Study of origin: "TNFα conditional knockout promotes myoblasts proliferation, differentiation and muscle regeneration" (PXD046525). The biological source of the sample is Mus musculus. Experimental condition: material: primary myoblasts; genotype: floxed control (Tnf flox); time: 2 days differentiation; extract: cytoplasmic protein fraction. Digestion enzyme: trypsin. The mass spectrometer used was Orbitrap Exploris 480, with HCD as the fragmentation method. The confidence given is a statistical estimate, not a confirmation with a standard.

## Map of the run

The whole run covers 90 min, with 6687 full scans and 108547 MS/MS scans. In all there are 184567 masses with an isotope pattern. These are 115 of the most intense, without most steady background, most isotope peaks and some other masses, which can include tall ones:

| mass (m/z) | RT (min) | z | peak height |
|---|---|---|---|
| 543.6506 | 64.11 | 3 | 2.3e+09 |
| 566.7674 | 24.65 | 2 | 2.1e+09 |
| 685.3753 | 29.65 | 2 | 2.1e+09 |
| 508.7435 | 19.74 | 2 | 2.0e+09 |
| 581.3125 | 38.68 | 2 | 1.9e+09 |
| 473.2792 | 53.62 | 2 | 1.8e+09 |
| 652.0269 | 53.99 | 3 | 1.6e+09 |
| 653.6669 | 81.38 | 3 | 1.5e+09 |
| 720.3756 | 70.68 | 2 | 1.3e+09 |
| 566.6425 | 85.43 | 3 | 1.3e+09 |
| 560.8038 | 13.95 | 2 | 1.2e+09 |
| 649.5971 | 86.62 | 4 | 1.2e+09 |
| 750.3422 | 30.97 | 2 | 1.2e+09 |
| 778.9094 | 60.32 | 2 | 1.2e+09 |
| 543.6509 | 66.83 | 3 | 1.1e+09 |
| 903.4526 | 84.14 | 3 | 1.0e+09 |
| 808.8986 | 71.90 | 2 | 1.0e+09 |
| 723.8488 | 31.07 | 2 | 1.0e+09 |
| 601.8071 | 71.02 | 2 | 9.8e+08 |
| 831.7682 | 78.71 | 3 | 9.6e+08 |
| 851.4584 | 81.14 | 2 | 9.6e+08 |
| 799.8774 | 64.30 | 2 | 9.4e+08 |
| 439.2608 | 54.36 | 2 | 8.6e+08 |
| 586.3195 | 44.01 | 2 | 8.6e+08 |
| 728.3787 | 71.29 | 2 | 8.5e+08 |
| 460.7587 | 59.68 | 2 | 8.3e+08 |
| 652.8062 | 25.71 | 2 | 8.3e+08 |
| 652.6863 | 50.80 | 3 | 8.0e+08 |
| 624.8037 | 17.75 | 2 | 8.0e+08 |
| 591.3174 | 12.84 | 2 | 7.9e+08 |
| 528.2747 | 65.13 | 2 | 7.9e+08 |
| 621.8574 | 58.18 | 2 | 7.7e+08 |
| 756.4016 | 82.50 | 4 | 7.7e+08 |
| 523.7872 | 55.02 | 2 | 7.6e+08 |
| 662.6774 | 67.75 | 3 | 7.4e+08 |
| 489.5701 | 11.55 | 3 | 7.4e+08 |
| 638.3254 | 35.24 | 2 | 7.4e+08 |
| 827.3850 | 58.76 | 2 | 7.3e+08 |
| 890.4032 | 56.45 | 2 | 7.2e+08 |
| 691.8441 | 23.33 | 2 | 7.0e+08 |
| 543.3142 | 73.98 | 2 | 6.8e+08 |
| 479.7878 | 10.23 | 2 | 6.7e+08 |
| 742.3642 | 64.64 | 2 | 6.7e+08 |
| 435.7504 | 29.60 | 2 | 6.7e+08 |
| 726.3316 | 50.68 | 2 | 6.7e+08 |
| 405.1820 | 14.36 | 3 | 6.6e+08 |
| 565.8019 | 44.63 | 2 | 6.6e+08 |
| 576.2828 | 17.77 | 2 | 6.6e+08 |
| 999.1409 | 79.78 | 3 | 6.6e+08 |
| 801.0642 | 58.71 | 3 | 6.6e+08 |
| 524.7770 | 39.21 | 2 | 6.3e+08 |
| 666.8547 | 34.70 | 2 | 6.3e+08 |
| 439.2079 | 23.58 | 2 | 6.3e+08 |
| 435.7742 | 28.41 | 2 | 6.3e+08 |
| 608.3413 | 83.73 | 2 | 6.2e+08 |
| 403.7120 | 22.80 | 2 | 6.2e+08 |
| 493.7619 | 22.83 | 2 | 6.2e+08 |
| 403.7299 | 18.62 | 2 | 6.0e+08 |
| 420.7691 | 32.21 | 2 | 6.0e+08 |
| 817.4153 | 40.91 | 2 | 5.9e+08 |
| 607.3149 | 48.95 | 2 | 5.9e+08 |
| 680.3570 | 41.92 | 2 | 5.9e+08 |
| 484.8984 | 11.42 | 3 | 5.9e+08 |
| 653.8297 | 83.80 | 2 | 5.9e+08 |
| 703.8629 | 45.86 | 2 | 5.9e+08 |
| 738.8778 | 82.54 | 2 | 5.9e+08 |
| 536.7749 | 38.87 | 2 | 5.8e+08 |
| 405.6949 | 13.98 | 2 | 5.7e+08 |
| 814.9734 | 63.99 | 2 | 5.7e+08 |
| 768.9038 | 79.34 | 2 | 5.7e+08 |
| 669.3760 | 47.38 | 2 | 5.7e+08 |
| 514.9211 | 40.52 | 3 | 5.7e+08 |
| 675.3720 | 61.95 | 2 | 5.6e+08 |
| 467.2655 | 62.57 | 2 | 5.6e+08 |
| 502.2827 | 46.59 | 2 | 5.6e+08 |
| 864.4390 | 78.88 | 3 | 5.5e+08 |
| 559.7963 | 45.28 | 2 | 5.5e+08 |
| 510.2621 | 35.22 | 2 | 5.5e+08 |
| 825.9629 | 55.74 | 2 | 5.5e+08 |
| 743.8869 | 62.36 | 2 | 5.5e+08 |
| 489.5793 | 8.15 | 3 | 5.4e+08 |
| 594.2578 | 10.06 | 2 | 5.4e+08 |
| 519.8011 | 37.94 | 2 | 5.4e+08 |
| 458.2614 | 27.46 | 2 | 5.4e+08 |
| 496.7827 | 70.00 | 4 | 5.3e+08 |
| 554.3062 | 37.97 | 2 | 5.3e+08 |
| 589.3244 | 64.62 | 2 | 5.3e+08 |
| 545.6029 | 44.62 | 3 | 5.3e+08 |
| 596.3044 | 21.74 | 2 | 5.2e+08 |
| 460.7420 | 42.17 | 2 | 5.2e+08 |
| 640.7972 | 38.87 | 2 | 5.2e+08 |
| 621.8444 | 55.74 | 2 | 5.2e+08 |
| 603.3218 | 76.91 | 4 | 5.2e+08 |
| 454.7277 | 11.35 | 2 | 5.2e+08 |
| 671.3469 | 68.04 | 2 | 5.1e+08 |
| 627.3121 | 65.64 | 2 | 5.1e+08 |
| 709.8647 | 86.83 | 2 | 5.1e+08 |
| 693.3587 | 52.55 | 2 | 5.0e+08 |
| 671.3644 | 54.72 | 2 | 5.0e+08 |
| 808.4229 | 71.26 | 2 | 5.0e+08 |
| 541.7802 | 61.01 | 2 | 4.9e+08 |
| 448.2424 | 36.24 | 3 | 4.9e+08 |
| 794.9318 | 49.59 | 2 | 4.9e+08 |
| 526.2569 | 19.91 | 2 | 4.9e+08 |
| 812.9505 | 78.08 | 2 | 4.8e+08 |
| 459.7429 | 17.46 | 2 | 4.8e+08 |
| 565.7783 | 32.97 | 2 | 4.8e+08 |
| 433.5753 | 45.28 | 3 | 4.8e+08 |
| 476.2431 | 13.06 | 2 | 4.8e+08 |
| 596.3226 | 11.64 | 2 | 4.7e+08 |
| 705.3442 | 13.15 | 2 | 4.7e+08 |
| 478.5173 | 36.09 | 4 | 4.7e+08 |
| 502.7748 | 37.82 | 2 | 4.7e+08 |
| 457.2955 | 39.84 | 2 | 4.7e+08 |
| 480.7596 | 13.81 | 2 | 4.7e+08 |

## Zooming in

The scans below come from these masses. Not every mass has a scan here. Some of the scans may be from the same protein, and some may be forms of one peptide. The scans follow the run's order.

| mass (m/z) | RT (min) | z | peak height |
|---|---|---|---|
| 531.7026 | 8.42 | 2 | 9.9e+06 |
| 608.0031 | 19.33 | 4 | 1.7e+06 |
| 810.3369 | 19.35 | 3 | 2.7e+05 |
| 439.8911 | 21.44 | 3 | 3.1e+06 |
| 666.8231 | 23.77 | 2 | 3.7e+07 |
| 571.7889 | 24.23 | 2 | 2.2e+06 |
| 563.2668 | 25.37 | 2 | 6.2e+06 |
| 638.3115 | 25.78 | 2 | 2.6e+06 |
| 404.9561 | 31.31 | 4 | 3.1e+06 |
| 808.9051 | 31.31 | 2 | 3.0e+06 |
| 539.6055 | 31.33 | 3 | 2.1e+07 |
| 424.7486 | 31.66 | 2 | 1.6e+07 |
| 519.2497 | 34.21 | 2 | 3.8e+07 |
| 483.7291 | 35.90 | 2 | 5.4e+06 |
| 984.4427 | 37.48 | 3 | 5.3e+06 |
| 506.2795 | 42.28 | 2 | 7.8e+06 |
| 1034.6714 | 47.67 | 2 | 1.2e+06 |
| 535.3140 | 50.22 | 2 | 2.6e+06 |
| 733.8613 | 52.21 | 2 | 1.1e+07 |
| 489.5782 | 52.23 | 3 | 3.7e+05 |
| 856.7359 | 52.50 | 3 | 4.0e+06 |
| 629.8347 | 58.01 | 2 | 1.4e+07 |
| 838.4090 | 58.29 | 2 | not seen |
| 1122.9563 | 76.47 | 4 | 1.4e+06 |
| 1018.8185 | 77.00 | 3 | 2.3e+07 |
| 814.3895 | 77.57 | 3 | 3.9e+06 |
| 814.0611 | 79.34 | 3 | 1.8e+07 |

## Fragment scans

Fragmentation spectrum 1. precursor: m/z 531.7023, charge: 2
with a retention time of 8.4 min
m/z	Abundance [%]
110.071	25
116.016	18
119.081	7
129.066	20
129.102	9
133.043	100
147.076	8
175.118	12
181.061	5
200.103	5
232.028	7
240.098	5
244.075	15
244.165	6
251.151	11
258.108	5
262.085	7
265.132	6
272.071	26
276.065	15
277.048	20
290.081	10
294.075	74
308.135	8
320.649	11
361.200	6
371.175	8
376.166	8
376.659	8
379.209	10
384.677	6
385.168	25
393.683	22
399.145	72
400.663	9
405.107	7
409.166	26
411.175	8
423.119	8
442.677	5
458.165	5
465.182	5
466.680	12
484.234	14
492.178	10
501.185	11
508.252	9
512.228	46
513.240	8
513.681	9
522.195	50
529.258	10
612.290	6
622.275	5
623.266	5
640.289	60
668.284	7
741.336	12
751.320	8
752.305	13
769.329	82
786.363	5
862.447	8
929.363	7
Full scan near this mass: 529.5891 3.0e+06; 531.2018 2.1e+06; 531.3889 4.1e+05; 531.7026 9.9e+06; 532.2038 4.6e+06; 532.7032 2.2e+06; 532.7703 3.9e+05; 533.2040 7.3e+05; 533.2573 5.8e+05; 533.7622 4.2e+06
Proposed peptide: TC[Carbamidomethyl]HIQEC[Carbamidomethyl]D [0.99]
Source protein: Thrombospondin-1 (Thbs1, P35441)
Fragment ions: immonium H (110.071), immonium C(cam) (133.043), internal-QE-H2O (240.098), b2-H2O (244.075), internal-HI (251.151), internal-QE (258.108), b2 (262.085), internal-EC[Carbamidomethyl]-H2O (272.071), y2-H2O (276.065), internal-EC[Carbamidomethyl] (290.081), y2 (294.075), b5^2 (320.649), b6-H2O^2 (376.166), b6-NH3^2 (376.659), internal-HIQ (379.209), b6^2 (385.168), b3 (399.145), y3-H2O (405.107), y3 (423.119), b7^2 (465.182), a4 (484.234), internal-HIQE (508.252), b4 (512.228), a5 (612.290), b5-H2O (622.275), b5-NH3 (623.266), b5 (640.289), a6 (741.336), b6-H2O (751.320), b6-NH3 (752.305), b6 (769.329), b7 (929.363)

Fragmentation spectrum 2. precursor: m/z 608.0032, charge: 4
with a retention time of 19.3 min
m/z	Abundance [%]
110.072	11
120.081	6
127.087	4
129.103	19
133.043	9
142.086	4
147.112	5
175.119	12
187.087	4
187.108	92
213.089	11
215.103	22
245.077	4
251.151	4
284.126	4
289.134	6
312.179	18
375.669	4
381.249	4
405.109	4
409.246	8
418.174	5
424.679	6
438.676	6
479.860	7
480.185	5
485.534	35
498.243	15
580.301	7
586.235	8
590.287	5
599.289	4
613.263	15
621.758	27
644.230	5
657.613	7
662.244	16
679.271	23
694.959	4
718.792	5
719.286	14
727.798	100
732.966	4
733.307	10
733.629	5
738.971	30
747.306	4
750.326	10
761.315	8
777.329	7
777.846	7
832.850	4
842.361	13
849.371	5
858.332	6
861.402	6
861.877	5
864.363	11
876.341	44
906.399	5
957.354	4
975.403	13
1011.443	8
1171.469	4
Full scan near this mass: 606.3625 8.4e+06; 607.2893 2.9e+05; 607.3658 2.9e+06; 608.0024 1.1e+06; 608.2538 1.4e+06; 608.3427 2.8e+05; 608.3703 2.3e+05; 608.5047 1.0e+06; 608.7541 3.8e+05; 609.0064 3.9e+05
Proposed peptide: DVDEC[Carbamidomethyl]KEVPDAC[Carbamidomethyl]FNHN[Deamidated]GEHR [0.99]
Source protein: Thrombospondin-1 (Thbs1, P35441)
Fragment ions: immonium H (110.072), immonium F (120.081), immonium C(cam) (133.043), y1 (175.119), a2 (187.108), internal-PD (213.089), b2 (215.103), internal-DE (245.077), internal-PDA (284.126), internal-C[Carbamidomethyl]K (289.134), y2 (312.179), y6^2 (375.669), internal-DEC[Carbamidomethyl] (405.109), internal-EC[Carbamidomethyl]K (418.174), b7^2 (438.676), y12^3 (485.534), y4 (498.243), y9^2 (586.235), y5 (613.263), y10^2 (621.758), y16^3 (657.613), y11^2 (679.271), y12-H2O^2 (718.792), y12-NH3^2 (719.286), y12^2 (727.798), y6-NH3 (733.307), y18^3 (738.971), b6 (747.306), y6 (750.326), y13^2 (777.329), y14-H2O^2 (832.850), b7-H2O (858.332), y7 (864.363), b7 (876.341), b8 (975.403), y8 (1011.443), y9 (1171.469)

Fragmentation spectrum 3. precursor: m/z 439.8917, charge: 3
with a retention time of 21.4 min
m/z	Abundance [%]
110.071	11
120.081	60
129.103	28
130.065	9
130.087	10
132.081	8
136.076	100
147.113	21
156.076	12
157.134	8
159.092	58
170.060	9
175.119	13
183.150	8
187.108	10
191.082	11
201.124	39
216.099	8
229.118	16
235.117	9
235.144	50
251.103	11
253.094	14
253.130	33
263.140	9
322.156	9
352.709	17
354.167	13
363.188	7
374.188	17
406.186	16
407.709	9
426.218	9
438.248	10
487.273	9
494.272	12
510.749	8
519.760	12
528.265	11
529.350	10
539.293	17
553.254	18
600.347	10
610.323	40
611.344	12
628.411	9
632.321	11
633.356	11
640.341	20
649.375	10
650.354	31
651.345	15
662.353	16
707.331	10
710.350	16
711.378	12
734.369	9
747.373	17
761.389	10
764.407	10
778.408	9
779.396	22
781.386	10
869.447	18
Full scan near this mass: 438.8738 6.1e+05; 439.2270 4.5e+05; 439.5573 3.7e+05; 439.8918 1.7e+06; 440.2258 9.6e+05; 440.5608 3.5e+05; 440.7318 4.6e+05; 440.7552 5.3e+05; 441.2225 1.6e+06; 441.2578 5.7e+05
Proposed peptide: VYWGTATTGKPH [0.99]
Source protein: Tyrosine--tRNA ligase, cytoplasmic (Yars1, Q91WQ3)
Fragment ions: immonium H (110.071), immonium Y (136.076), y1 (156.076), immonium W (159.092), y2-H2O (235.117), a2 (235.144), y2 (253.130), b2 (263.140), y9-H2O^2 (426.218), y4 (438.248), y10^2 (528.265), y5 (539.293), y6 (640.341), y7 (711.378), y9 (869.447)

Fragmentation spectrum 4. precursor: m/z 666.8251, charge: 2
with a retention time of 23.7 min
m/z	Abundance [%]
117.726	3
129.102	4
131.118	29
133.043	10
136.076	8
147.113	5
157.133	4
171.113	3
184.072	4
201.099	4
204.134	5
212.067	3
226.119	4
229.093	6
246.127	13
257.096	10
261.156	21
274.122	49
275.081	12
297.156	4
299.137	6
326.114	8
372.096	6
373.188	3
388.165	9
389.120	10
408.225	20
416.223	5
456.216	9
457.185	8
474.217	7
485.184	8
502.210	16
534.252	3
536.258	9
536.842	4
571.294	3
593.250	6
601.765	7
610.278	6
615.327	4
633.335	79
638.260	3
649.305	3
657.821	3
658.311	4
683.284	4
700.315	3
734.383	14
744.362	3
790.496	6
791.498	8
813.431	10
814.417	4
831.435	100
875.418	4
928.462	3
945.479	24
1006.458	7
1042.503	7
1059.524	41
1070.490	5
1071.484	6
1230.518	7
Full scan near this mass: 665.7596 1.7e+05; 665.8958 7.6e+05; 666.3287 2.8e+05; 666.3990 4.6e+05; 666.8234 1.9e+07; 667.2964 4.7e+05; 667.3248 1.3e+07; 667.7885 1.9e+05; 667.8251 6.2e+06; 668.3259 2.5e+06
Proposed peptide: LC[Carbamidomethyl]NNPTPQFGGK [0.99]
Source protein: Thrombospondin-1 (Thbs1, P35441)
Fragment ions: y1-H2O (129.102), immonium C(cam) (133.043), y1 (147.113), internal-NN-CO (201.099), y2 (204.134), internal-PQ (226.119), internal-NN (229.093), a2 (246.127), y3 (261.156), b2 (274.122), internal-C[Carbamidomethyl]N (275.081), internal-PQF (373.188), b3 (388.165), y4 (408.225), y8^2 (416.223), a4 (474.217), b4-NH3 (485.184), b4 (502.210), y11-NH3^2 (601.765), y11^2 (610.278), y6 (633.335), p-H2O^2 (657.821), p-NH3^2 (658.311), b6-NH3 (683.284), b6 (700.315), y7 (734.383), y8-H2O (813.431), y8-NH3 (814.417), y8 (831.435), y9 (945.479), y10-NH3 (1042.503), y10 (1059.524)

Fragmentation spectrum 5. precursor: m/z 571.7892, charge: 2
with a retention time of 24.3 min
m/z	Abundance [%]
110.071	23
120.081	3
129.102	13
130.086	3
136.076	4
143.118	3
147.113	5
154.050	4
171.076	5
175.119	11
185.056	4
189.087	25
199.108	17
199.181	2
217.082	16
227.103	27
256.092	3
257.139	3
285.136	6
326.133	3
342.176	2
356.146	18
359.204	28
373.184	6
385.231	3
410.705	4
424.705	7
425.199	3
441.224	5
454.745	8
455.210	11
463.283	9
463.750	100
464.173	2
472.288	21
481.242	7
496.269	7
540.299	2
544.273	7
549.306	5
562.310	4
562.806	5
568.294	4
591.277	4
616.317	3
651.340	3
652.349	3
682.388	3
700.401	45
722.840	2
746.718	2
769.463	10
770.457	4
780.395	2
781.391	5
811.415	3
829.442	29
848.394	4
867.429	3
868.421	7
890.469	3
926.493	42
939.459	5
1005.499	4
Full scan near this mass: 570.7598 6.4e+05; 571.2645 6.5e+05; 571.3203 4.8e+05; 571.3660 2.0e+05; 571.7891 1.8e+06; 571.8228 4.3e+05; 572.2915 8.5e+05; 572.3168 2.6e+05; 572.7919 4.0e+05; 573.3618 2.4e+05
Proposed peptide: SEPEEVIPSR [0.99]
Source protein: Tyrosine--tRNA ligase, cytoplasmic (Yars1, Q91WQ3)
Fragment ions: y1 (175.119), a2 (189.087), internal-EP-CO (199.108), b2 (217.082), internal-EP (227.103), y3-NH3 (342.176), internal-EPE (356.146), y3 (359.204), y8-H2O^2 (454.745), y8^2 (463.750), y4 (472.288), internal-PEEVI (568.294), y6-H2O (682.388), y6 (700.401), y7 (829.442), y8 (926.493)

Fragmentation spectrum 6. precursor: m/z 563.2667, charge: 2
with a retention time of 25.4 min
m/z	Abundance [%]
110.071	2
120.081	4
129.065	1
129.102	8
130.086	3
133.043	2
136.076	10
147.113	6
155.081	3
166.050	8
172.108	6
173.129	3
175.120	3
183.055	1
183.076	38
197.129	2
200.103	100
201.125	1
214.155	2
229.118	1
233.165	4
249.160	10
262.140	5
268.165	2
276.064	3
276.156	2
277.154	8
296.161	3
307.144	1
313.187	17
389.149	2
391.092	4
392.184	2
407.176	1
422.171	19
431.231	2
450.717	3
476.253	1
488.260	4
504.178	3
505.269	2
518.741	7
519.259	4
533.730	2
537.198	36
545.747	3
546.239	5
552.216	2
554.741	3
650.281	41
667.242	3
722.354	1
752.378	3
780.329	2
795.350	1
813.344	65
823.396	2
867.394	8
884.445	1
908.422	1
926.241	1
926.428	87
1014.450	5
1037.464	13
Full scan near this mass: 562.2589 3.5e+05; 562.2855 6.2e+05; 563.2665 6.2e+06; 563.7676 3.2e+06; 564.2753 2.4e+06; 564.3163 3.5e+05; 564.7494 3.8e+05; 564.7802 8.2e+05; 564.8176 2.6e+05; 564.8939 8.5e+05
Proposed peptide: AQLYIDC[Carbamidomethyl]DK [0.99]
Source protein: Thrombospondin-1 (Thbs1, P35441)
Fragment ions: y1-H2O (129.102), y1-NH3 (130.086), immonium C(cam) (133.043), immonium Y (136.076), y1 (147.113), a2 (172.108), b2-NH3 (183.076), b2 (200.103), internal-ID-CO (201.125), internal-ID (229.118), internal-LY-CO (249.160), y2 (262.140), internal-DC[Carbamidomethyl] (276.064), internal-LY (277.154), b3-NH3 (296.161), b3 (313.187), internal-IDC[Carbamidomethyl] (389.149), internal-DC[Carbamidomethyl]D (391.092), internal-YID (392.184), y6^2 (407.176), y3 (422.171), b4 (476.253), internal-IDC[Carbamidomethyl]D (504.178), internal-LYID (505.269), y8-H2O^2 (518.741), y4 (537.198), internal-YIDC[Carbamidomethyl] (552.216), y5 (650.281), y6 (813.344), y7-H2O (908.422), y7 (926.428), y8-NH3 (1037.464)

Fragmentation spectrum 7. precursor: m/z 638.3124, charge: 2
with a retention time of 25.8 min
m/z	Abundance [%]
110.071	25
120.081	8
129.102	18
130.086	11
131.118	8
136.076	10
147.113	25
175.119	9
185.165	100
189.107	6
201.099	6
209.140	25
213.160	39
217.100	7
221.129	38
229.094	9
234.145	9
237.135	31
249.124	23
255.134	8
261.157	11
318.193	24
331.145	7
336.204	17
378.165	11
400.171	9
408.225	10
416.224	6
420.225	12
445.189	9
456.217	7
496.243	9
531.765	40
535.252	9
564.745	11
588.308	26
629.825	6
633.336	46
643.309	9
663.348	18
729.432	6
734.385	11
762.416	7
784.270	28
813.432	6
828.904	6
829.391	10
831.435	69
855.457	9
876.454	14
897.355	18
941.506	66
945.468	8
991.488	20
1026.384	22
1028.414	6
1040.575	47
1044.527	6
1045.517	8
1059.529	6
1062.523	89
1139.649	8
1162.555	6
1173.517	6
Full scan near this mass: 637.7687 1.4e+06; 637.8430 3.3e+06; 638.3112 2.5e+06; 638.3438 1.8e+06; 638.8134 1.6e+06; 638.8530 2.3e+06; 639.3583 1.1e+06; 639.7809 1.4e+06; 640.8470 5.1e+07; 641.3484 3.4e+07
Relative to scan 4, this peptide measures about 57.03 Da lighter. Shared peaks include that scan's y3, y4, y6, y7, y8, y8^2, y9 and y10. Shifted by that mass: scan 4's b2 to 217.100, b3 to 331.145, b4 to 445.189.
Proposed peptide: LCNNPTPQFGGK [0.99]
Source protein: Thrombospondin-1 (Thbs1, P35441)
Fragment ions: immonium F (120.081), y1-H2O (129.102), y1-NH3 (130.086), y1 (147.113), a2 (189.107), b2 (217.100), y3 (261.157), b3 (331.145), y4 (408.225), y8^2 (416.224), b4 (445.189), y6 (633.336), y7 (734.385), y8-H2O (813.432), y8 (831.435), y9 (945.468), y10 (1059.529)

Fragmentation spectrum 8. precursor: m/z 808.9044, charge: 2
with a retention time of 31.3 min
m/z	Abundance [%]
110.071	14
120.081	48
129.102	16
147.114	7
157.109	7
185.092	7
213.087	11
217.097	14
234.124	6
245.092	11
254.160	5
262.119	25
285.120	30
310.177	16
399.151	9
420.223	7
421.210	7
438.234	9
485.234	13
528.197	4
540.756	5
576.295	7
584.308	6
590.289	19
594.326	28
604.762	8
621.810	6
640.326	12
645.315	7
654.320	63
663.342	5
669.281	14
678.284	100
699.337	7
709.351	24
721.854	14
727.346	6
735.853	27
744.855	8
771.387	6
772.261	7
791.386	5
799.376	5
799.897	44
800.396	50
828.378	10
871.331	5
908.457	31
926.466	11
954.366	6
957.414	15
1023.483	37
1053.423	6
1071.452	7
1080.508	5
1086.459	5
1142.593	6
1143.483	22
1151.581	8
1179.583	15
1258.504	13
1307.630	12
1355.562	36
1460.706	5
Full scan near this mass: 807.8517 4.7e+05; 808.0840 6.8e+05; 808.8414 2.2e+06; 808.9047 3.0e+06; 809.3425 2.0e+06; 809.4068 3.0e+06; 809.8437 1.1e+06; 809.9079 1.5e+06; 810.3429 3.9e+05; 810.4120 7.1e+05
Proposed peptide: RPPLC[Carbamidomethyl]FHN[Deamidated]GVQYK [0.99]
Source protein: Thrombospondin-1 (Thbs1, P35441)
Fragment ions: immonium H (110.071), immonium F (120.081), y1-H2O (129.102), y1 (147.114), b2 (254.160), y2 (310.177), y3-H2O (420.223), y3-NH3 (421.210), y3 (438.234), b9^2 (540.756), b10^2 (590.289), y5 (594.326), b11-H2O^2 (645.315), b11^2 (654.320), y6 (709.351), b12-NH3^2 (727.346), b12^2 (735.853), b6 (771.387), p-H2O^2 (799.897), p-NH3^2 (800.396), b7 (908.457), b8 (1023.483), b9 (1080.508), a10 (1151.581), b10 (1179.583), b11 (1307.630), y12 (1460.706)

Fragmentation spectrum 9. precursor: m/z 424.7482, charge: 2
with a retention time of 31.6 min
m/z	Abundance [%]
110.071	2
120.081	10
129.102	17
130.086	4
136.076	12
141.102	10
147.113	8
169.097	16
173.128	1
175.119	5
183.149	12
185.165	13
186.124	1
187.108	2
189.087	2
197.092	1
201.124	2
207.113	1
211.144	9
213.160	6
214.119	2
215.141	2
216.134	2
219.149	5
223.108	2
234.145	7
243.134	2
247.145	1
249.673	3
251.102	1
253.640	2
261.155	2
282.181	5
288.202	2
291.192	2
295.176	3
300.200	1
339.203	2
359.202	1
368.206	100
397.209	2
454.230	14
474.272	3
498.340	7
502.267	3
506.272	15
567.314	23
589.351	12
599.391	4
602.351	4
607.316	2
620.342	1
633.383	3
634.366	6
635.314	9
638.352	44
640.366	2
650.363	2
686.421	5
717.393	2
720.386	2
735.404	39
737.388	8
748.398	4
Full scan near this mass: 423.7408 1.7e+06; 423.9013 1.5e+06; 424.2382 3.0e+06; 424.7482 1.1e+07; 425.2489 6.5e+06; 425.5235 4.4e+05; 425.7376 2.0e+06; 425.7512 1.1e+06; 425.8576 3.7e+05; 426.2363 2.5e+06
Proposed peptide: LPALGYSK [0.99]
Source protein: Tyrosine--tRNA ligase, cytoplasmic (Yars1, Q91WQ3)
Fragment ions: y1-H2O (129.102), y1-NH3 (130.086), immonium Y (136.076), internal-PA-CO (141.102), y1 (147.113), internal-PA (169.097), a2 (183.149), b2 (211.144), y2-H2O (216.134), internal-YS-CO (223.108), y2 (234.145), internal-YS (251.102), b3 (282.181), internal-PALG (339.203), y7-H2O^2 (359.202), y7^2 (368.206), y3 (397.209), y4 (454.230), internal-PALGY (502.267), y5 (567.314), y6-H2O (620.342), y6 (638.352), y7-H2O (717.393), y7 (735.404)

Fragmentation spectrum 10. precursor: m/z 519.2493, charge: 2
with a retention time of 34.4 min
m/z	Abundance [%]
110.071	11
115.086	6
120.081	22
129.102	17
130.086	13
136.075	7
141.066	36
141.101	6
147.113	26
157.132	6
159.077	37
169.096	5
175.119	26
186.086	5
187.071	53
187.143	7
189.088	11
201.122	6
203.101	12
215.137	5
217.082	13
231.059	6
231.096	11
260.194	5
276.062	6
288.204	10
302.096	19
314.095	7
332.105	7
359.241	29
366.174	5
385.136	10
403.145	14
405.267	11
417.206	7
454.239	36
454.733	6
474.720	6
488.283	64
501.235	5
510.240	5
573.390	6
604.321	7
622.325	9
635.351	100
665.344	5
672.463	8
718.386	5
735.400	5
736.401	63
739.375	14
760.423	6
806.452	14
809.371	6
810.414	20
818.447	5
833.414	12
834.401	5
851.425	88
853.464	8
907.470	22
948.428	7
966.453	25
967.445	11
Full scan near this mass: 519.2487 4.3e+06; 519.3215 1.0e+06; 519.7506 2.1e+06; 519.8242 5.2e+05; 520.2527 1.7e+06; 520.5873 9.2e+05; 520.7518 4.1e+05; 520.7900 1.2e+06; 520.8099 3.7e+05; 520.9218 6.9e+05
Proposed peptide: ADDTFEALR [0.99]
Source protein: Elongin-B (Elob, P62869)
Fragment ions: immonium F (120.081), a2 (159.077), y1 (175.119), b2 (187.071), internal-DT-CO (189.088), internal-DT (217.082), internal-DD (231.059), y2 (288.204), b3 (302.096), y3 (359.241), b4-H2O (385.136), b4 (403.145), y8-H2O^2 (474.720), y4 (488.283), p-H2O^2 (510.240), y5 (635.351), y6-H2O (718.386), y6 (736.401), y7-H2O (833.414), y7-NH3 (834.401), y7 (851.425), y8 (966.453)

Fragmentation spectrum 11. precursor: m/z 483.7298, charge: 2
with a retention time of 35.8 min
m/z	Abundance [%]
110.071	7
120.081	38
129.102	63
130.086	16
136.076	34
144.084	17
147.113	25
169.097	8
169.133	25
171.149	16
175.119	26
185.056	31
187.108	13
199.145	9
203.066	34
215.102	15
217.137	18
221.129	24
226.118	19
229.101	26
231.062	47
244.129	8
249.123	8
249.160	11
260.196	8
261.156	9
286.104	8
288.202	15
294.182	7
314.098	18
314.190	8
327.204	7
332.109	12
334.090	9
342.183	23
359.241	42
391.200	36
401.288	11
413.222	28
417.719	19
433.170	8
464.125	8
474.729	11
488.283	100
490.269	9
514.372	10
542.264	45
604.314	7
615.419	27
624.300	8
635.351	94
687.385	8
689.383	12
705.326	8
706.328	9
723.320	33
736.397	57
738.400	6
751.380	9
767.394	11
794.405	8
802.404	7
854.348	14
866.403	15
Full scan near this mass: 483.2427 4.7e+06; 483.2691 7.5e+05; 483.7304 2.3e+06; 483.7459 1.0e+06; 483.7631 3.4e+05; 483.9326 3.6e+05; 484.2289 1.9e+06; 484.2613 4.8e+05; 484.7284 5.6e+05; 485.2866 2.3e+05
Compared with scan 10, this peptide measures about 71.04 Da lighter. The peaks in common include scan 10's y1, y2, y3, y4, y5 and y6. Shifted by that mass: that scan's b3 to 231.062 (b2 here), b4 to 332.109 (b3 here).
Proposed peptide: DDTFEALR [0.99]
Source protein: Elongin-B (Elob, P62869)
Fragment ions: immonium F (120.081), y1 (175.119), a2 (203.066), b2 (231.062), y2 (288.202), b3-H2O (314.098), b3 (332.109), y3 (359.241), p-H2O^2 (474.729), y4 (488.283), y5 (635.351), y6 (736.397)

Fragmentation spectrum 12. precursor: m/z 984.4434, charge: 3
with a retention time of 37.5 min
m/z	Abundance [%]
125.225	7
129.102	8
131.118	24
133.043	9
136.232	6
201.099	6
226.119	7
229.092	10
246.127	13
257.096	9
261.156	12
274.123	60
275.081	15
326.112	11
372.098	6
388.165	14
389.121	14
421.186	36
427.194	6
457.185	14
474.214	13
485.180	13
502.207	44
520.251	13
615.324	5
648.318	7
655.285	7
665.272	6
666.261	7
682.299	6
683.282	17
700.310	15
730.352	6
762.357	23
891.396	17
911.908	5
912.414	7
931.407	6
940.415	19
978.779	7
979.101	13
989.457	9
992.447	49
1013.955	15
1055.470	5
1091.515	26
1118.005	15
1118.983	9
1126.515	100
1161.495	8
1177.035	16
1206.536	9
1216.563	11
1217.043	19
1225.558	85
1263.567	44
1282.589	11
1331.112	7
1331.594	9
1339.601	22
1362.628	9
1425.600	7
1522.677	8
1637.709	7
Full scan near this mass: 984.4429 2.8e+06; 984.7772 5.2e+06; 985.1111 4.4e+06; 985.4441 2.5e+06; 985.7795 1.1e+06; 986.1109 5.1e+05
Compared with scan 4, the neutral mass is about 1618.67 Da heavier. The peaks in common include that scan's b2, b3, b4 and b6. Moved by the same mass, divided by the ion's charge: scan 4's y8^2 to 1225.558 (y22^2 here).
Proposed peptide: LC[Carbamidomethyl]NNPTPQFGGKDC[Carbamidomethyl]VGDVTENQVC[Carbamidomethyl]NK [0.99]
Source protein: Thrombospondin-1 (Thbs1, P35441)
Fragment ions: y1-H2O (129.102), immonium C(cam) (133.043), internal-NN-CO (201.099), internal-PQ (226.119), internal-NN (229.092), a2 (246.127), y2 (261.156), b2 (274.123), internal-C[Carbamidomethyl]N (275.081), b3 (388.165), internal-C[Carbamidomethyl]NN (389.121), y3 (421.186), internal-NNPT (427.194), a4 (474.214), b4-NH3 (485.180), b4 (502.207), y4 (520.251), internal-PQFGGK (615.324), y5 (648.318), b6-H2O (682.299), b6-NH3 (683.282), b6 (700.310), y6 (762.357), y7 (891.396), y16^2 (911.908), y16^2 isotope (912.414), y17-H2O^2 (931.407), y17^2 (940.415), p-NH3^3 (978.779), y8 (992.447), y18^2 (1013.955), b9-NH3 (1055.470), y9 (1091.515), y20-NH3^2 (1118.005), y20^2 (1126.515), y21^2 (1177.035), y10 (1206.536), y22-H2O^2 (1216.563), y22-NH3^2 (1217.043), y22^2 (1225.558), y11 (1263.567), y23^2 (1282.589), y24^2 (1339.601), y12 (1362.628), y13 (1522.677), y14 (1637.709)

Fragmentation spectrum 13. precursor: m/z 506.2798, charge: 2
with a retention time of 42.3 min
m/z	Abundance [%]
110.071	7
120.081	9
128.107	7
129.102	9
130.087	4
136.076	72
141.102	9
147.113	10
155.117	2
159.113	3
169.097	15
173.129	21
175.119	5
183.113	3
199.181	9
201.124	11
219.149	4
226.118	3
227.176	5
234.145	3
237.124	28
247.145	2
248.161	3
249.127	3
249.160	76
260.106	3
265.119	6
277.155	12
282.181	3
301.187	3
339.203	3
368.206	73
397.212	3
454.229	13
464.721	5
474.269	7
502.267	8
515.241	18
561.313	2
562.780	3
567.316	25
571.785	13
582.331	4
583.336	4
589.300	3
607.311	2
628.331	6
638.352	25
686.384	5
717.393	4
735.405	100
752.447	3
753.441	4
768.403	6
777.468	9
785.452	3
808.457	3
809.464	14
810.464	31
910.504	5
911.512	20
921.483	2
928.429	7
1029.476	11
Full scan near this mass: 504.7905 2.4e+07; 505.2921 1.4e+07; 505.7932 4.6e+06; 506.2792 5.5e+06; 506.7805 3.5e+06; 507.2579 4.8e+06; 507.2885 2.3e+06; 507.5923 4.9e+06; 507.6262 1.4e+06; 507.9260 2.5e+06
Compared with scan 9, the neutral mass is about 163.06 Da heavier. Shared peaks include that scan's y1, y2, y3, y4, y5, y6, y7 and y7^2.
Proposed peptide: YLPALGYSK [0.99]
Source protein: Tyrosine--tRNA ligase, cytoplasmic (Yars1, Q91WQ3)
Fragment ions: y1-H2O (129.102), y1-NH3 (130.087), immonium Y (136.076), internal-PA-CO (141.102), y1 (147.113), internal-PA (169.097), y2 (234.145), a2 (249.160), b2 (277.155), internal-LPA (282.181), internal-PALG (339.203), y7^2 (368.206), y3 (397.212), y4 (454.229), internal-PALGY (502.267), y5 (567.316), internal-PALGYS (589.300), y6 (638.352), y7-H2O (717.393), y7 (735.405)

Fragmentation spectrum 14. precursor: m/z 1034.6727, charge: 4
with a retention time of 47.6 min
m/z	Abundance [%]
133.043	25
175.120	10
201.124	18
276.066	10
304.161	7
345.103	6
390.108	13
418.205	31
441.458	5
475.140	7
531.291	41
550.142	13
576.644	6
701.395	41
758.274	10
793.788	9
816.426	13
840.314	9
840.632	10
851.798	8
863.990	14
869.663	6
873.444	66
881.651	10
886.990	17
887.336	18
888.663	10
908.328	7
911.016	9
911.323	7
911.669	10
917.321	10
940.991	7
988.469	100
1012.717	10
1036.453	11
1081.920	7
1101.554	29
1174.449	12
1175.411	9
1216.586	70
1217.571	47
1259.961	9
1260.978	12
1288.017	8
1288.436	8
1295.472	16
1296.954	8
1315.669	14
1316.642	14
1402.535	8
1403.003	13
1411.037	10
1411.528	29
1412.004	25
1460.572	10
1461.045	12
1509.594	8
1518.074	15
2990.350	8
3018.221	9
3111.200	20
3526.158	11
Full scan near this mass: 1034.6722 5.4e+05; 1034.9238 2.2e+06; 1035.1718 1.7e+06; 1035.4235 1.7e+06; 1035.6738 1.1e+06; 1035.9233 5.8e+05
Proposed peptide: C[Carbamidomethyl]DNC[Carbamidomethyl]PYNHNPDQADTDKN[Deamidated]GEGDAC[Carbamidomethyl]AVDIDGDGILNER [0.75]
Source protein: Thrombospondin-1 (Thbs1, P35441), if the peptide is right
Fragment ions: a1 (133.043), y1 (175.120), b2 (276.066), y2 (304.161), internal-DGDG (345.103), b3 (390.108), y3 (418.205), y4 (531.291), b4 (550.142), y6 (701.395), b12^2 (758.274), b13^2 (793.788), y7 (816.426), b22^3 (840.314), b23^3 (863.990), y8 (873.444), b24^3 (917.321), y9 (988.469), y10 (1101.554), b9 (1175.411), y11 (1216.586), b22^2 (1259.961), b23^2 (1295.472), y12 (1315.669), b25^2 (1411.037), b25^2 isotope (1411.528), b26^2 (1460.572), b27^2 (1518.074)

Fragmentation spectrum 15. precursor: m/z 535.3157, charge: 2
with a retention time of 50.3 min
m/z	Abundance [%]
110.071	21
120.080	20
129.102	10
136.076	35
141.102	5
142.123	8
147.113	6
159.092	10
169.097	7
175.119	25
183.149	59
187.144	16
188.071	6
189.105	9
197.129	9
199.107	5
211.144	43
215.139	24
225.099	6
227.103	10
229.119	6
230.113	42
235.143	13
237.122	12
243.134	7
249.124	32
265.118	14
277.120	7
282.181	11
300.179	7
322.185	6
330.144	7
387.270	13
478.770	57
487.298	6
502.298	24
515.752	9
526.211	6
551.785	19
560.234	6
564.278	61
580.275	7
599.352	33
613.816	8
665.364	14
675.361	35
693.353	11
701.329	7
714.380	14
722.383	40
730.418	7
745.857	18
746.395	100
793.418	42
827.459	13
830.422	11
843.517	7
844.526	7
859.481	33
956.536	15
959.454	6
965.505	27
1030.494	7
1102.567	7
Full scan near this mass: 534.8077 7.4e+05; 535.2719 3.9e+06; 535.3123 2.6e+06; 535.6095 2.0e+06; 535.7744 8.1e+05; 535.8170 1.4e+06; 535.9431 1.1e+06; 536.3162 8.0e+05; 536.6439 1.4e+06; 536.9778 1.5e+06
Proposed peptide: IPIAGMVVNR [0.99]
Source protein: Rho guanine nucleotide exchange factor 6 (Arhgef6, Q8K4I3)
Fragment ions: y1 (175.119), a2 (183.149), b2 (211.144), internal-PIA (282.181), y9^2 (478.770), y4 (487.298), y6 (675.361), y7 (746.395), y8 (859.481), y9 (956.536)
Probable co-eluting peptide: ITYVPAEHLEEFR, 3+, precursor 535.27. Ions: b2 (215.139), y2 (322.185), y4 (580.275), y5 (693.353), y7 (959.454), y8 (1030.494)

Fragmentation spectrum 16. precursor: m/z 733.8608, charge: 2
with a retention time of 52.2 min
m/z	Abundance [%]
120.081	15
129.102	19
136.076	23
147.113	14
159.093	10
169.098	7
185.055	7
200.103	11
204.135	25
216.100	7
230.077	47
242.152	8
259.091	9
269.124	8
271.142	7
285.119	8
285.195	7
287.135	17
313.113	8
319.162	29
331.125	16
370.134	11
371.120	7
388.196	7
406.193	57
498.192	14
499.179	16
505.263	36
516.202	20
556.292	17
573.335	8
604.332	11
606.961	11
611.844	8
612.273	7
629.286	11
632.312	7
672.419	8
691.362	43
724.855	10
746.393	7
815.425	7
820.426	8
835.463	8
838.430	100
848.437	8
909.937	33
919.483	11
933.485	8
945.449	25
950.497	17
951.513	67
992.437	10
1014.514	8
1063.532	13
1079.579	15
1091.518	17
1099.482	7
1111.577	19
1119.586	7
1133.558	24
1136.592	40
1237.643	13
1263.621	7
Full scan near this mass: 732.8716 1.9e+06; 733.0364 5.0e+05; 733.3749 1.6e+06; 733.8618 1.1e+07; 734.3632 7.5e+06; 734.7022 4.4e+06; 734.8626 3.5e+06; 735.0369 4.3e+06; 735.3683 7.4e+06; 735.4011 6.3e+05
Proposed peptide: DNTGQIFSVVSN[Deamidated]GK [0.99]
Source protein: Thrombospondin-1 (Thbs1, P35441)
Fragment ions: immonium F (120.081), y1-H2O (129.102), y1 (147.113), y2 (204.135), internal-NT (216.100), b2 (230.077), internal-QI (242.152), internal-TGQ-H2O (269.124), internal-TGQ (287.135), b3-H2O (313.113), y3 (319.162), b3 (331.125), b4-H2O (370.134), b4-NH3 (371.120), y4 (406.193), b5-H2O (498.192), b5-NH3 (499.179), y5 (505.263), b5 (516.202), y6 (604.332), b6 (629.286), y7 (691.362), p-H2O^2 (724.855), y8-H2O (820.426), y8 (838.430), y9 (951.513), y10 (1079.579), y11 (1136.592), y12 (1237.643)

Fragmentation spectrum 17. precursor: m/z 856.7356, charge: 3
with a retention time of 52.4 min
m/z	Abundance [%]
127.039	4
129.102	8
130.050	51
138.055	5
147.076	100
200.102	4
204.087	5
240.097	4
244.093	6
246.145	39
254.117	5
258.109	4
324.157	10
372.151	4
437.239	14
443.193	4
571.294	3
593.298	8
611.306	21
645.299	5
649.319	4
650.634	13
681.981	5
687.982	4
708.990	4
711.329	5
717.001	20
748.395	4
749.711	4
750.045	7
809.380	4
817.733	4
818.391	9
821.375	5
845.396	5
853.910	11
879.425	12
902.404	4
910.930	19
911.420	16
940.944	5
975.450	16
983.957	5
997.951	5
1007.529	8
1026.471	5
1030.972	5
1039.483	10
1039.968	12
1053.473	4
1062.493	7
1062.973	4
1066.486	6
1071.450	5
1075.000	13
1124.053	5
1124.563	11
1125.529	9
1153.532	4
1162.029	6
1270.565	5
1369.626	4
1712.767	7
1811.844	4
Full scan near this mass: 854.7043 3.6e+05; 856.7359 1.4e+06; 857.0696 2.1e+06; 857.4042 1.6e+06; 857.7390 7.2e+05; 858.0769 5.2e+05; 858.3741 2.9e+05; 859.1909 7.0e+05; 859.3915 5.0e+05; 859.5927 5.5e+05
Proposed peptide: SSPPELPDVMKPQDSGGSANEQAVQ [0.90]
Source protein: Elongin-B (Elob, P62869)
Fragment ions: y1-NH3 (130.050), y1 (147.076), internal-QA (200.102), internal-EQ-H2O (240.097), internal-QD (244.093), y2 (246.145), b3-H2O (254.117), internal-EQ (258.109), internal-PPE (324.157), internal-NEQ (372.151), internal-PPEL (437.239), internal-PDVM (443.193), internal-PDVMK (571.294), b6-H2O (593.298), b6 (611.306), internal-PPELPD (649.319), b19^2 (940.944), b20^2 (997.951), b10 (1053.473), b21^2 (1062.493), b23-NH3^2 (1153.532), b23^2 (1162.029)

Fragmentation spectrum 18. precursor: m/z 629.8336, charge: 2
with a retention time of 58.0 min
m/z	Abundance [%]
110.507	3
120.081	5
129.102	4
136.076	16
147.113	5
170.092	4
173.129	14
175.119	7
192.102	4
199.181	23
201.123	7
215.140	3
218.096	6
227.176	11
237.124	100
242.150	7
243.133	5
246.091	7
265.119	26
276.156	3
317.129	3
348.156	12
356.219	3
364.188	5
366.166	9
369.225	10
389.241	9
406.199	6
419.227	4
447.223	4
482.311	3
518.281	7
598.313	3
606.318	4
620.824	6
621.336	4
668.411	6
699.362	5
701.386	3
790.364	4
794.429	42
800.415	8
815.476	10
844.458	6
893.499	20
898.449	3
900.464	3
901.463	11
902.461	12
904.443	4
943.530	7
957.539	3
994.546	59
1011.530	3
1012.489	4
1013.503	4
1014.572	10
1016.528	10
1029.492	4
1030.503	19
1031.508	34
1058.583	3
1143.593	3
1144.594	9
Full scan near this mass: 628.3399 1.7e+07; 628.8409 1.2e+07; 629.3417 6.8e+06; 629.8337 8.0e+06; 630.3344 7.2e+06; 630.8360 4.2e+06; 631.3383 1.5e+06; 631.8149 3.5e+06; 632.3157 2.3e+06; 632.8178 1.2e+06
Proposed peptide: TYTVYLELEK [0.99]
Source protein: Tyrosine--tRNA ligase, cytoplasmic (Yars1, Q91WQ3)
Fragment ions: y1-H2O (129.102), immonium Y (136.076), y1 (147.113), internal-TV-CO (173.129), internal-TV (201.123), internal-LE-CO (215.140), a2 (237.124), internal-LE (243.133), b2 (265.119), y2 (276.156), b3-H2O (348.156), internal-LEL (356.219), internal-YTV (364.188), b3 (366.166), y3 (389.241), internal-YLE (406.199), b4-H2O (447.223), y4 (518.281), p-H2O^2 (620.824), y6 (794.429), y7 (893.499), y8 (994.546)

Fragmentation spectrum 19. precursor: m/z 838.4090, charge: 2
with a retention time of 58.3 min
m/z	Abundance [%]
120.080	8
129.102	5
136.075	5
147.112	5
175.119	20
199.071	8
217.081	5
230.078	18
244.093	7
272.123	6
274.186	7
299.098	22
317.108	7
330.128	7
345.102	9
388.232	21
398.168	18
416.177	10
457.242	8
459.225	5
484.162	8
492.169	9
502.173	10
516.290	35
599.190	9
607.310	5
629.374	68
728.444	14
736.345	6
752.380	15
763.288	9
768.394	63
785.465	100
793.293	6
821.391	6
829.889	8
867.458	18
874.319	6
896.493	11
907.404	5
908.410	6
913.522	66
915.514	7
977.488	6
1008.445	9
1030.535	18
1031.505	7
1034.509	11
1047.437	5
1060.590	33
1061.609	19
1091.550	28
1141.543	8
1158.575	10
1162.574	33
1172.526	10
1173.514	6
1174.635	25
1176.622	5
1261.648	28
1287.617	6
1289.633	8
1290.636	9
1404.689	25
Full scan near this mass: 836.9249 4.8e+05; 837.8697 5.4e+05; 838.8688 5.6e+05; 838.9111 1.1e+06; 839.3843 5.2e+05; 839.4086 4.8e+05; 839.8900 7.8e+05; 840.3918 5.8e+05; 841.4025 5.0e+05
Proposed peptide: GDVN[Deamidated]DNFQGVLQNVR [0.85]
Source protein: Thrombospondin-1 (Thbs1, P35441)
Fragment ions: immonium F (120.080), y1 (175.119), internal-DN (230.078), b3 (272.123), y2 (274.186), internal-DVN[Deamidated] (330.128), internal-N[Deamidated]DN (345.102), y3 (388.232), b5-H2O (484.162), b5 (502.173), y4 (516.290), b6-NH3 (599.190), y5 (629.374), y6 (728.444), y13^2 (752.380), b7 (763.288), y7 (785.465), p-NH3^2 (829.889), b8-NH3 (874.319), y8-NH3 (896.493), y8 (913.522), b10 (1047.437), y9 (1060.590), y10 (1174.635), y12 (1404.689)

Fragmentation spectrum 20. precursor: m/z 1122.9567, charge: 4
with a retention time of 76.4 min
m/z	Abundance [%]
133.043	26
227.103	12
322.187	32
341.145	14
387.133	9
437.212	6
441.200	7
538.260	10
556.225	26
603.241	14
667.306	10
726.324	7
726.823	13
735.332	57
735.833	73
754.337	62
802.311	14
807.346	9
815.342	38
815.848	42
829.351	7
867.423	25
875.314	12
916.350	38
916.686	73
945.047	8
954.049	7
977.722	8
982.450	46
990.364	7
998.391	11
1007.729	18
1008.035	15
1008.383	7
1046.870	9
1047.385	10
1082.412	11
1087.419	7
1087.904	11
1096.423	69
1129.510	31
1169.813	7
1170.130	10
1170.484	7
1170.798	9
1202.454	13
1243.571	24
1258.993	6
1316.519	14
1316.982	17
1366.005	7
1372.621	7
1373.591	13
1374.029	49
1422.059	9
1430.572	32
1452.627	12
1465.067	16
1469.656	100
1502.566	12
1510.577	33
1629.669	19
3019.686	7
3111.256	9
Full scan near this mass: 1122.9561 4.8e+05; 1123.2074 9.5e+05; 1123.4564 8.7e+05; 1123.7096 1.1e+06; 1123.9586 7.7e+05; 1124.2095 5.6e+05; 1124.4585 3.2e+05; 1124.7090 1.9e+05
Proposed peptide: DSDGDGRGDAC[Carbamidomethyl]KDDFDHDNVPDIDDIC[Carbamidomethyl]PENFDISETDFR [0.99]
Source protein: Thrombospondin-1 (Thbs1, P35441)
Fragment ions: immonium C(cam) (133.043), internal-PE (227.103), y2 (322.187), internal-PEN (341.145), internal-C[Carbamidomethyl]PE (387.133), y3 (437.212), internal-PDID (441.200), y4 (538.260), internal-PDIDD (556.225), internal-PENFD (603.241), y5 (667.306), y12-H2O^2 (726.324), y12-NH3^2 (726.823), y12^2 (735.332), y12^2 isotope (735.833), y6 (754.337), y13^2 (815.342), y13^2 isotope (815.848), y7 (867.423), b9 (875.314), b25^3 (916.350), b25^3 isotope (916.686), b26^3 (954.049), y8 (982.450), b19^2 (1046.870), b20-H2O^2 (1087.419), b20-NH3^2 (1087.904), b20^2 (1096.423), y9 (1129.510), b31^3 (1169.813), b22^2 (1202.454), y10 (1243.571), b23^2 (1258.993), b24^2 (1316.519), y11 (1372.621), y23-NH3^2 (1373.591), b25^2 (1374.029), b26-NH3^2 (1422.059), b26^2 (1430.572), y12-NH3 (1452.627), y12 (1469.656), b27^2 (1510.577), y13 (1629.669)

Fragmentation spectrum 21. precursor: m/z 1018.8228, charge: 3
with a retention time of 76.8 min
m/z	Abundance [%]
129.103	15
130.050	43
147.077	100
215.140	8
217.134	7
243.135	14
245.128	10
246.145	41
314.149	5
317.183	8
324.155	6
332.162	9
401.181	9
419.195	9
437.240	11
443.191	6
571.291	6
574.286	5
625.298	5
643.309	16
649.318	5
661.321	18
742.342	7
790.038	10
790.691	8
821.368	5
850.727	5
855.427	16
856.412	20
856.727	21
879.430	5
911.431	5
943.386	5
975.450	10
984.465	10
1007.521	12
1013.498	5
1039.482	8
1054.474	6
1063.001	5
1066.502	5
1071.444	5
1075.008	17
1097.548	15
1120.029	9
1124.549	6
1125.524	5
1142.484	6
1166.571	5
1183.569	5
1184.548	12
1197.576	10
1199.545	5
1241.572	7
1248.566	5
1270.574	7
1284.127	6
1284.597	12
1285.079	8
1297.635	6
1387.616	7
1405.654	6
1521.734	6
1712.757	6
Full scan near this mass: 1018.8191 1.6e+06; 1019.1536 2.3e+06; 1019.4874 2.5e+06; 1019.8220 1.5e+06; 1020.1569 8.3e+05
Compared with scan 17, this peptide measures about 486.26 Da heavier. Shared peaks include that scan's y1 and y2. Moved by the same mass: scan 17's b6 to 1097.548 (b10 here).
Proposed peptide: IEPFSSPPELPDVMKPQDSGGSANEQAVQ [0.90]
Source protein: Elongin-B (Elob, P62869)
Fragment ions: y1-NH3 (130.050), y1 (147.077), a2 (215.140), internal-PF-CO (217.134), b2 (243.135), internal-PF (245.128), y2 (246.145), internal-PFS-H2O (314.149), y3 (317.183), internal-PPE (324.155), internal-PFS (332.162), internal-PFSS (419.195), internal-PPEL (437.240), internal-ANEQ (443.191), internal-PDVMK (571.291), b5 (574.286), b6-H2O (643.309), internal-PPELPD (649.318), b6 (661.321), y7-NH3 (742.342), b8 (855.427), b9 (984.465), b19-NH3^2 (1039.482), b10 (1097.548), y23^2 (1197.576), y25^2 (1284.597), y14 (1387.616), b14-H2O (1521.734)

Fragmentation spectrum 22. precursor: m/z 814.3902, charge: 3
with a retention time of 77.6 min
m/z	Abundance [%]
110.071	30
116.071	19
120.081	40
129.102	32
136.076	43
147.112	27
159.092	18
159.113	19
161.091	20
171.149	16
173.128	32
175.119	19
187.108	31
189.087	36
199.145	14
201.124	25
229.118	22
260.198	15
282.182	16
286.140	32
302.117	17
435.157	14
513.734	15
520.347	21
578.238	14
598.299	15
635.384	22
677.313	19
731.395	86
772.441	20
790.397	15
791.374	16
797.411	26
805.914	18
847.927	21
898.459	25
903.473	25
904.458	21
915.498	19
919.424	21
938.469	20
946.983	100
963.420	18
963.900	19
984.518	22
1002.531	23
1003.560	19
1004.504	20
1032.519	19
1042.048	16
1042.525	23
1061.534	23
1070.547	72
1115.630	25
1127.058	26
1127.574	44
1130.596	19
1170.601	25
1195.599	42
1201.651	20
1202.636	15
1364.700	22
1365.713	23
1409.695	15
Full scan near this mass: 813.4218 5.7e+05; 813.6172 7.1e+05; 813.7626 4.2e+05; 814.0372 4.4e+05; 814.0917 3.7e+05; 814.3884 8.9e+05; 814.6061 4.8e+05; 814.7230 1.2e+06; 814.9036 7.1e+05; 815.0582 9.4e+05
Proposed peptide: STMDNPTTTQYANLMHN[Deamidated]FILK [0.98]
Source protein: Dynein light chain roadblock-type 1 (Dynlrb1, P62627)
Fragment ions: immonium H (110.071), immonium F (120.081), y1-H2O (129.102), immonium Y (136.076), y1 (147.112), a2 (161.091), b2 (189.087), y2 (260.198), b3-H2O (302.117), b4 (435.157), y4 (520.347), y5 (635.384), y6 (772.441), y13^2 (797.411), y14^2 (847.927), y15^2 (898.459), y7 (903.473), y16-NH3^2 (938.469), y16^2 (946.983), y18^2 (1061.534), y19^2 (1127.058), y9 (1130.596), y10 (1201.651), y11 (1364.700), y11 isotope (1365.713)

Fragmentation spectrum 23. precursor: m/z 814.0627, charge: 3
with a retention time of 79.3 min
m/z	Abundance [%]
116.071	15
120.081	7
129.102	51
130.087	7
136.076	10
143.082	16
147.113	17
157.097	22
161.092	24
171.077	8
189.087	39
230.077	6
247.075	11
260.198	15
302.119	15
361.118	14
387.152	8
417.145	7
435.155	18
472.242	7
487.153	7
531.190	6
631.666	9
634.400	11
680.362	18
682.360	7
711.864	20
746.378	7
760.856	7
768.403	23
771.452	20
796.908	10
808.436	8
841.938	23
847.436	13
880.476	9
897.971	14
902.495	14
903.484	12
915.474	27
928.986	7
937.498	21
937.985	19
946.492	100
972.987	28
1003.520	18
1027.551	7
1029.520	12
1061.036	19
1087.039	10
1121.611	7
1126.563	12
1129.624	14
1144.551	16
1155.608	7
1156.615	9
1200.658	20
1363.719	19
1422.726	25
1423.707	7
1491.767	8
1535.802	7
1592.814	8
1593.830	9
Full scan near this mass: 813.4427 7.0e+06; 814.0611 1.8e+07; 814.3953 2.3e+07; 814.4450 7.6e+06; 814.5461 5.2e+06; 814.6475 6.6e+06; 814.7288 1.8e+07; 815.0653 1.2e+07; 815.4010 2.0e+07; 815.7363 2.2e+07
Relative to scan 22, the neutral mass is about 0.98 Da lighter. Recurring here: scan 22's b2, b4, y1 and y2. Moved by the same mass: scan 22's y5 to 634.400, y6 to 771.452, y7 to 902.495, y9 to 1129.624, y10 to 1200.658.
Proposed peptide: STMDNPTTTQYANLMHNFILK [0.99]
Source protein: Dynein light chain roadblock-type 1 (Dynlrb1, P62627)
Fragment ions: immonium F (120.081), y1-H2O (129.102), y1-NH3 (130.087), immonium Y (136.076), y1 (147.113), a2 (161.092), b2-H2O (171.077), b2 (189.087), internal-DN (230.077), internal-MD (247.075), y2 (260.198), b3-H2O (302.119), internal-MDN (361.118), b4-H2O (417.145), b4 (435.155), b5-H2O (531.190), y5 (634.400), y11^2 (682.360), y12^2 (746.378), y6 (771.452), y13^2 (796.908), y14^2 (847.436), y15^2 (897.971), y7 (902.495), y16-H2O^2 (937.498), y16-NH3^2 (937.985), y16^2 (946.492), y17^2 (1003.520), y18^2 (1061.036), y19^2 (1126.563), y9 (1129.624), y10 (1200.658), y11 (1363.719), y12 (1491.767), y13 (1592.814), y13 isotope (1593.830)

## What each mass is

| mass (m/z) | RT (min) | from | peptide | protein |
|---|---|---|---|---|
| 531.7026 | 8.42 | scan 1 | TC[Carbamidomethyl]HIQEC[Carbamidomethyl]D | Thbs1 |
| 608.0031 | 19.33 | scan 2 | DVDEC[Carbamidomethyl]KEVPDAC[Carbamidomethyl]FNHN[Deamidated]GEHR | Thbs1 |
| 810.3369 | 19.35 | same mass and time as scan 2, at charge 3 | DVDEC[Carbamidomethyl]KEVPDAC[Carbamidomethyl]FNHN[Deamidated]GEHR | Thbs1 |
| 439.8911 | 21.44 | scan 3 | VYWGTATTGKPH | Yars1 |
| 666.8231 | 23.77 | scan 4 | LC[Carbamidomethyl]NNPTPQFGGK | Thbs1 |
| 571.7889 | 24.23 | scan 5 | SEPEEVIPSR | Yars1 |
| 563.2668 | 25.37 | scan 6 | AQLYIDC[Carbamidomethyl]DK | Thbs1 |
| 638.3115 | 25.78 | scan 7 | LCNNPTPQFGGK | Thbs1 |
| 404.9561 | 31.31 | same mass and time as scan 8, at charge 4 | RPPLC[Carbamidomethyl]FHN[Deamidated]GVQYK | Thbs1 |
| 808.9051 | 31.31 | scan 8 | RPPLC[Carbamidomethyl]FHN[Deamidated]GVQYK | Thbs1 |
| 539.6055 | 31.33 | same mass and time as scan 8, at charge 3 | RPPLC[Carbamidomethyl]FHN[Deamidated]GVQYK | Thbs1 |
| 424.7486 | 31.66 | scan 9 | LPALGYSK | Yars1 |
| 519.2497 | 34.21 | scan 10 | ADDTFEALR | Elob |
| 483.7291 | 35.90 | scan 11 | DDTFEALR | Elob |
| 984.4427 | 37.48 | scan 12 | LC[Carbamidomethyl]NNPTPQFGGKDC[Carbamidomethyl]VGDVTENQVC[Carbamidomethyl]NK | Thbs1 |
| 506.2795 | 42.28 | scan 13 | YLPALGYSK | Yars1 |
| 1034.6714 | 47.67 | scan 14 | C[Carbamidomethyl]DNC[Carbamidomethyl]PYNHNPDQADTDKN[Deamidated]GEGDAC[Carbamidomethyl]AVDIDGDGILNER (uncertain) | Thbs1, if the peptide is right |
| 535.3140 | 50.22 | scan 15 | IPIAGMVVNR | Arhgef6 |
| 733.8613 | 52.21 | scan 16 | DNTGQIFSVVSN[Deamidated]GK | Thbs1 |
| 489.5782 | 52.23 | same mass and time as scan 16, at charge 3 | DNTGQIFSVVSN[Deamidated]GK | Thbs1 |
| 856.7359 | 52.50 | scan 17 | SSPPELPDVMKPQDSGGSANEQAVQ | Elob |
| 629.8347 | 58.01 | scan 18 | TYTVYLELEK | Yars1 |
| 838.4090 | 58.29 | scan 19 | GDVN[Deamidated]DNFQGVLQNVR | Thbs1 |
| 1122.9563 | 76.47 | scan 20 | DSDGDGRGDAC[Carbamidomethyl]KDDFDHDNVPDIDDIC[Carbamidomethyl]PENFDISETDFR | Thbs1 |
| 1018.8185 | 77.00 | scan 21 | IEPFSSPPELPDVMKPQDSGGSANEQAVQ | Elob |
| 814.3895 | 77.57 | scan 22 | STMDNPTTTQYANLMHN[Deamidated]FILK | Dynlrb1 |
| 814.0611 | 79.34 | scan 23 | STMDNPTTTQYANLMHNFILK | Dynlrb1 |

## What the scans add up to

- Scans 1, 2, 4, 6, 7, 8, 12, 16, 19 and 20: 9 peptides of Thrombospondin-1 (Thbs1, P35441). These scans cover residues 111-124, 165-173, 202-216, 314-326, 422-429, 518-543, 588-607 and 920-958 of its 1170 residues. Scan 14 may belong here too.
- Scans 3, 5, 9, 13 and 18: 5 peptides of Tyrosine--tRNA ligase, cytoplasmic (Yars1, Q91WQ3). These scans cover residues 38-49, 198-206, 288-297 and 358-367 of its 528 residues.
- Scans 10, 11, 17 and 21: 4 peptides of Elongin-B (Elob, P62869). These scans cover residues 81-118 of its 118 residues.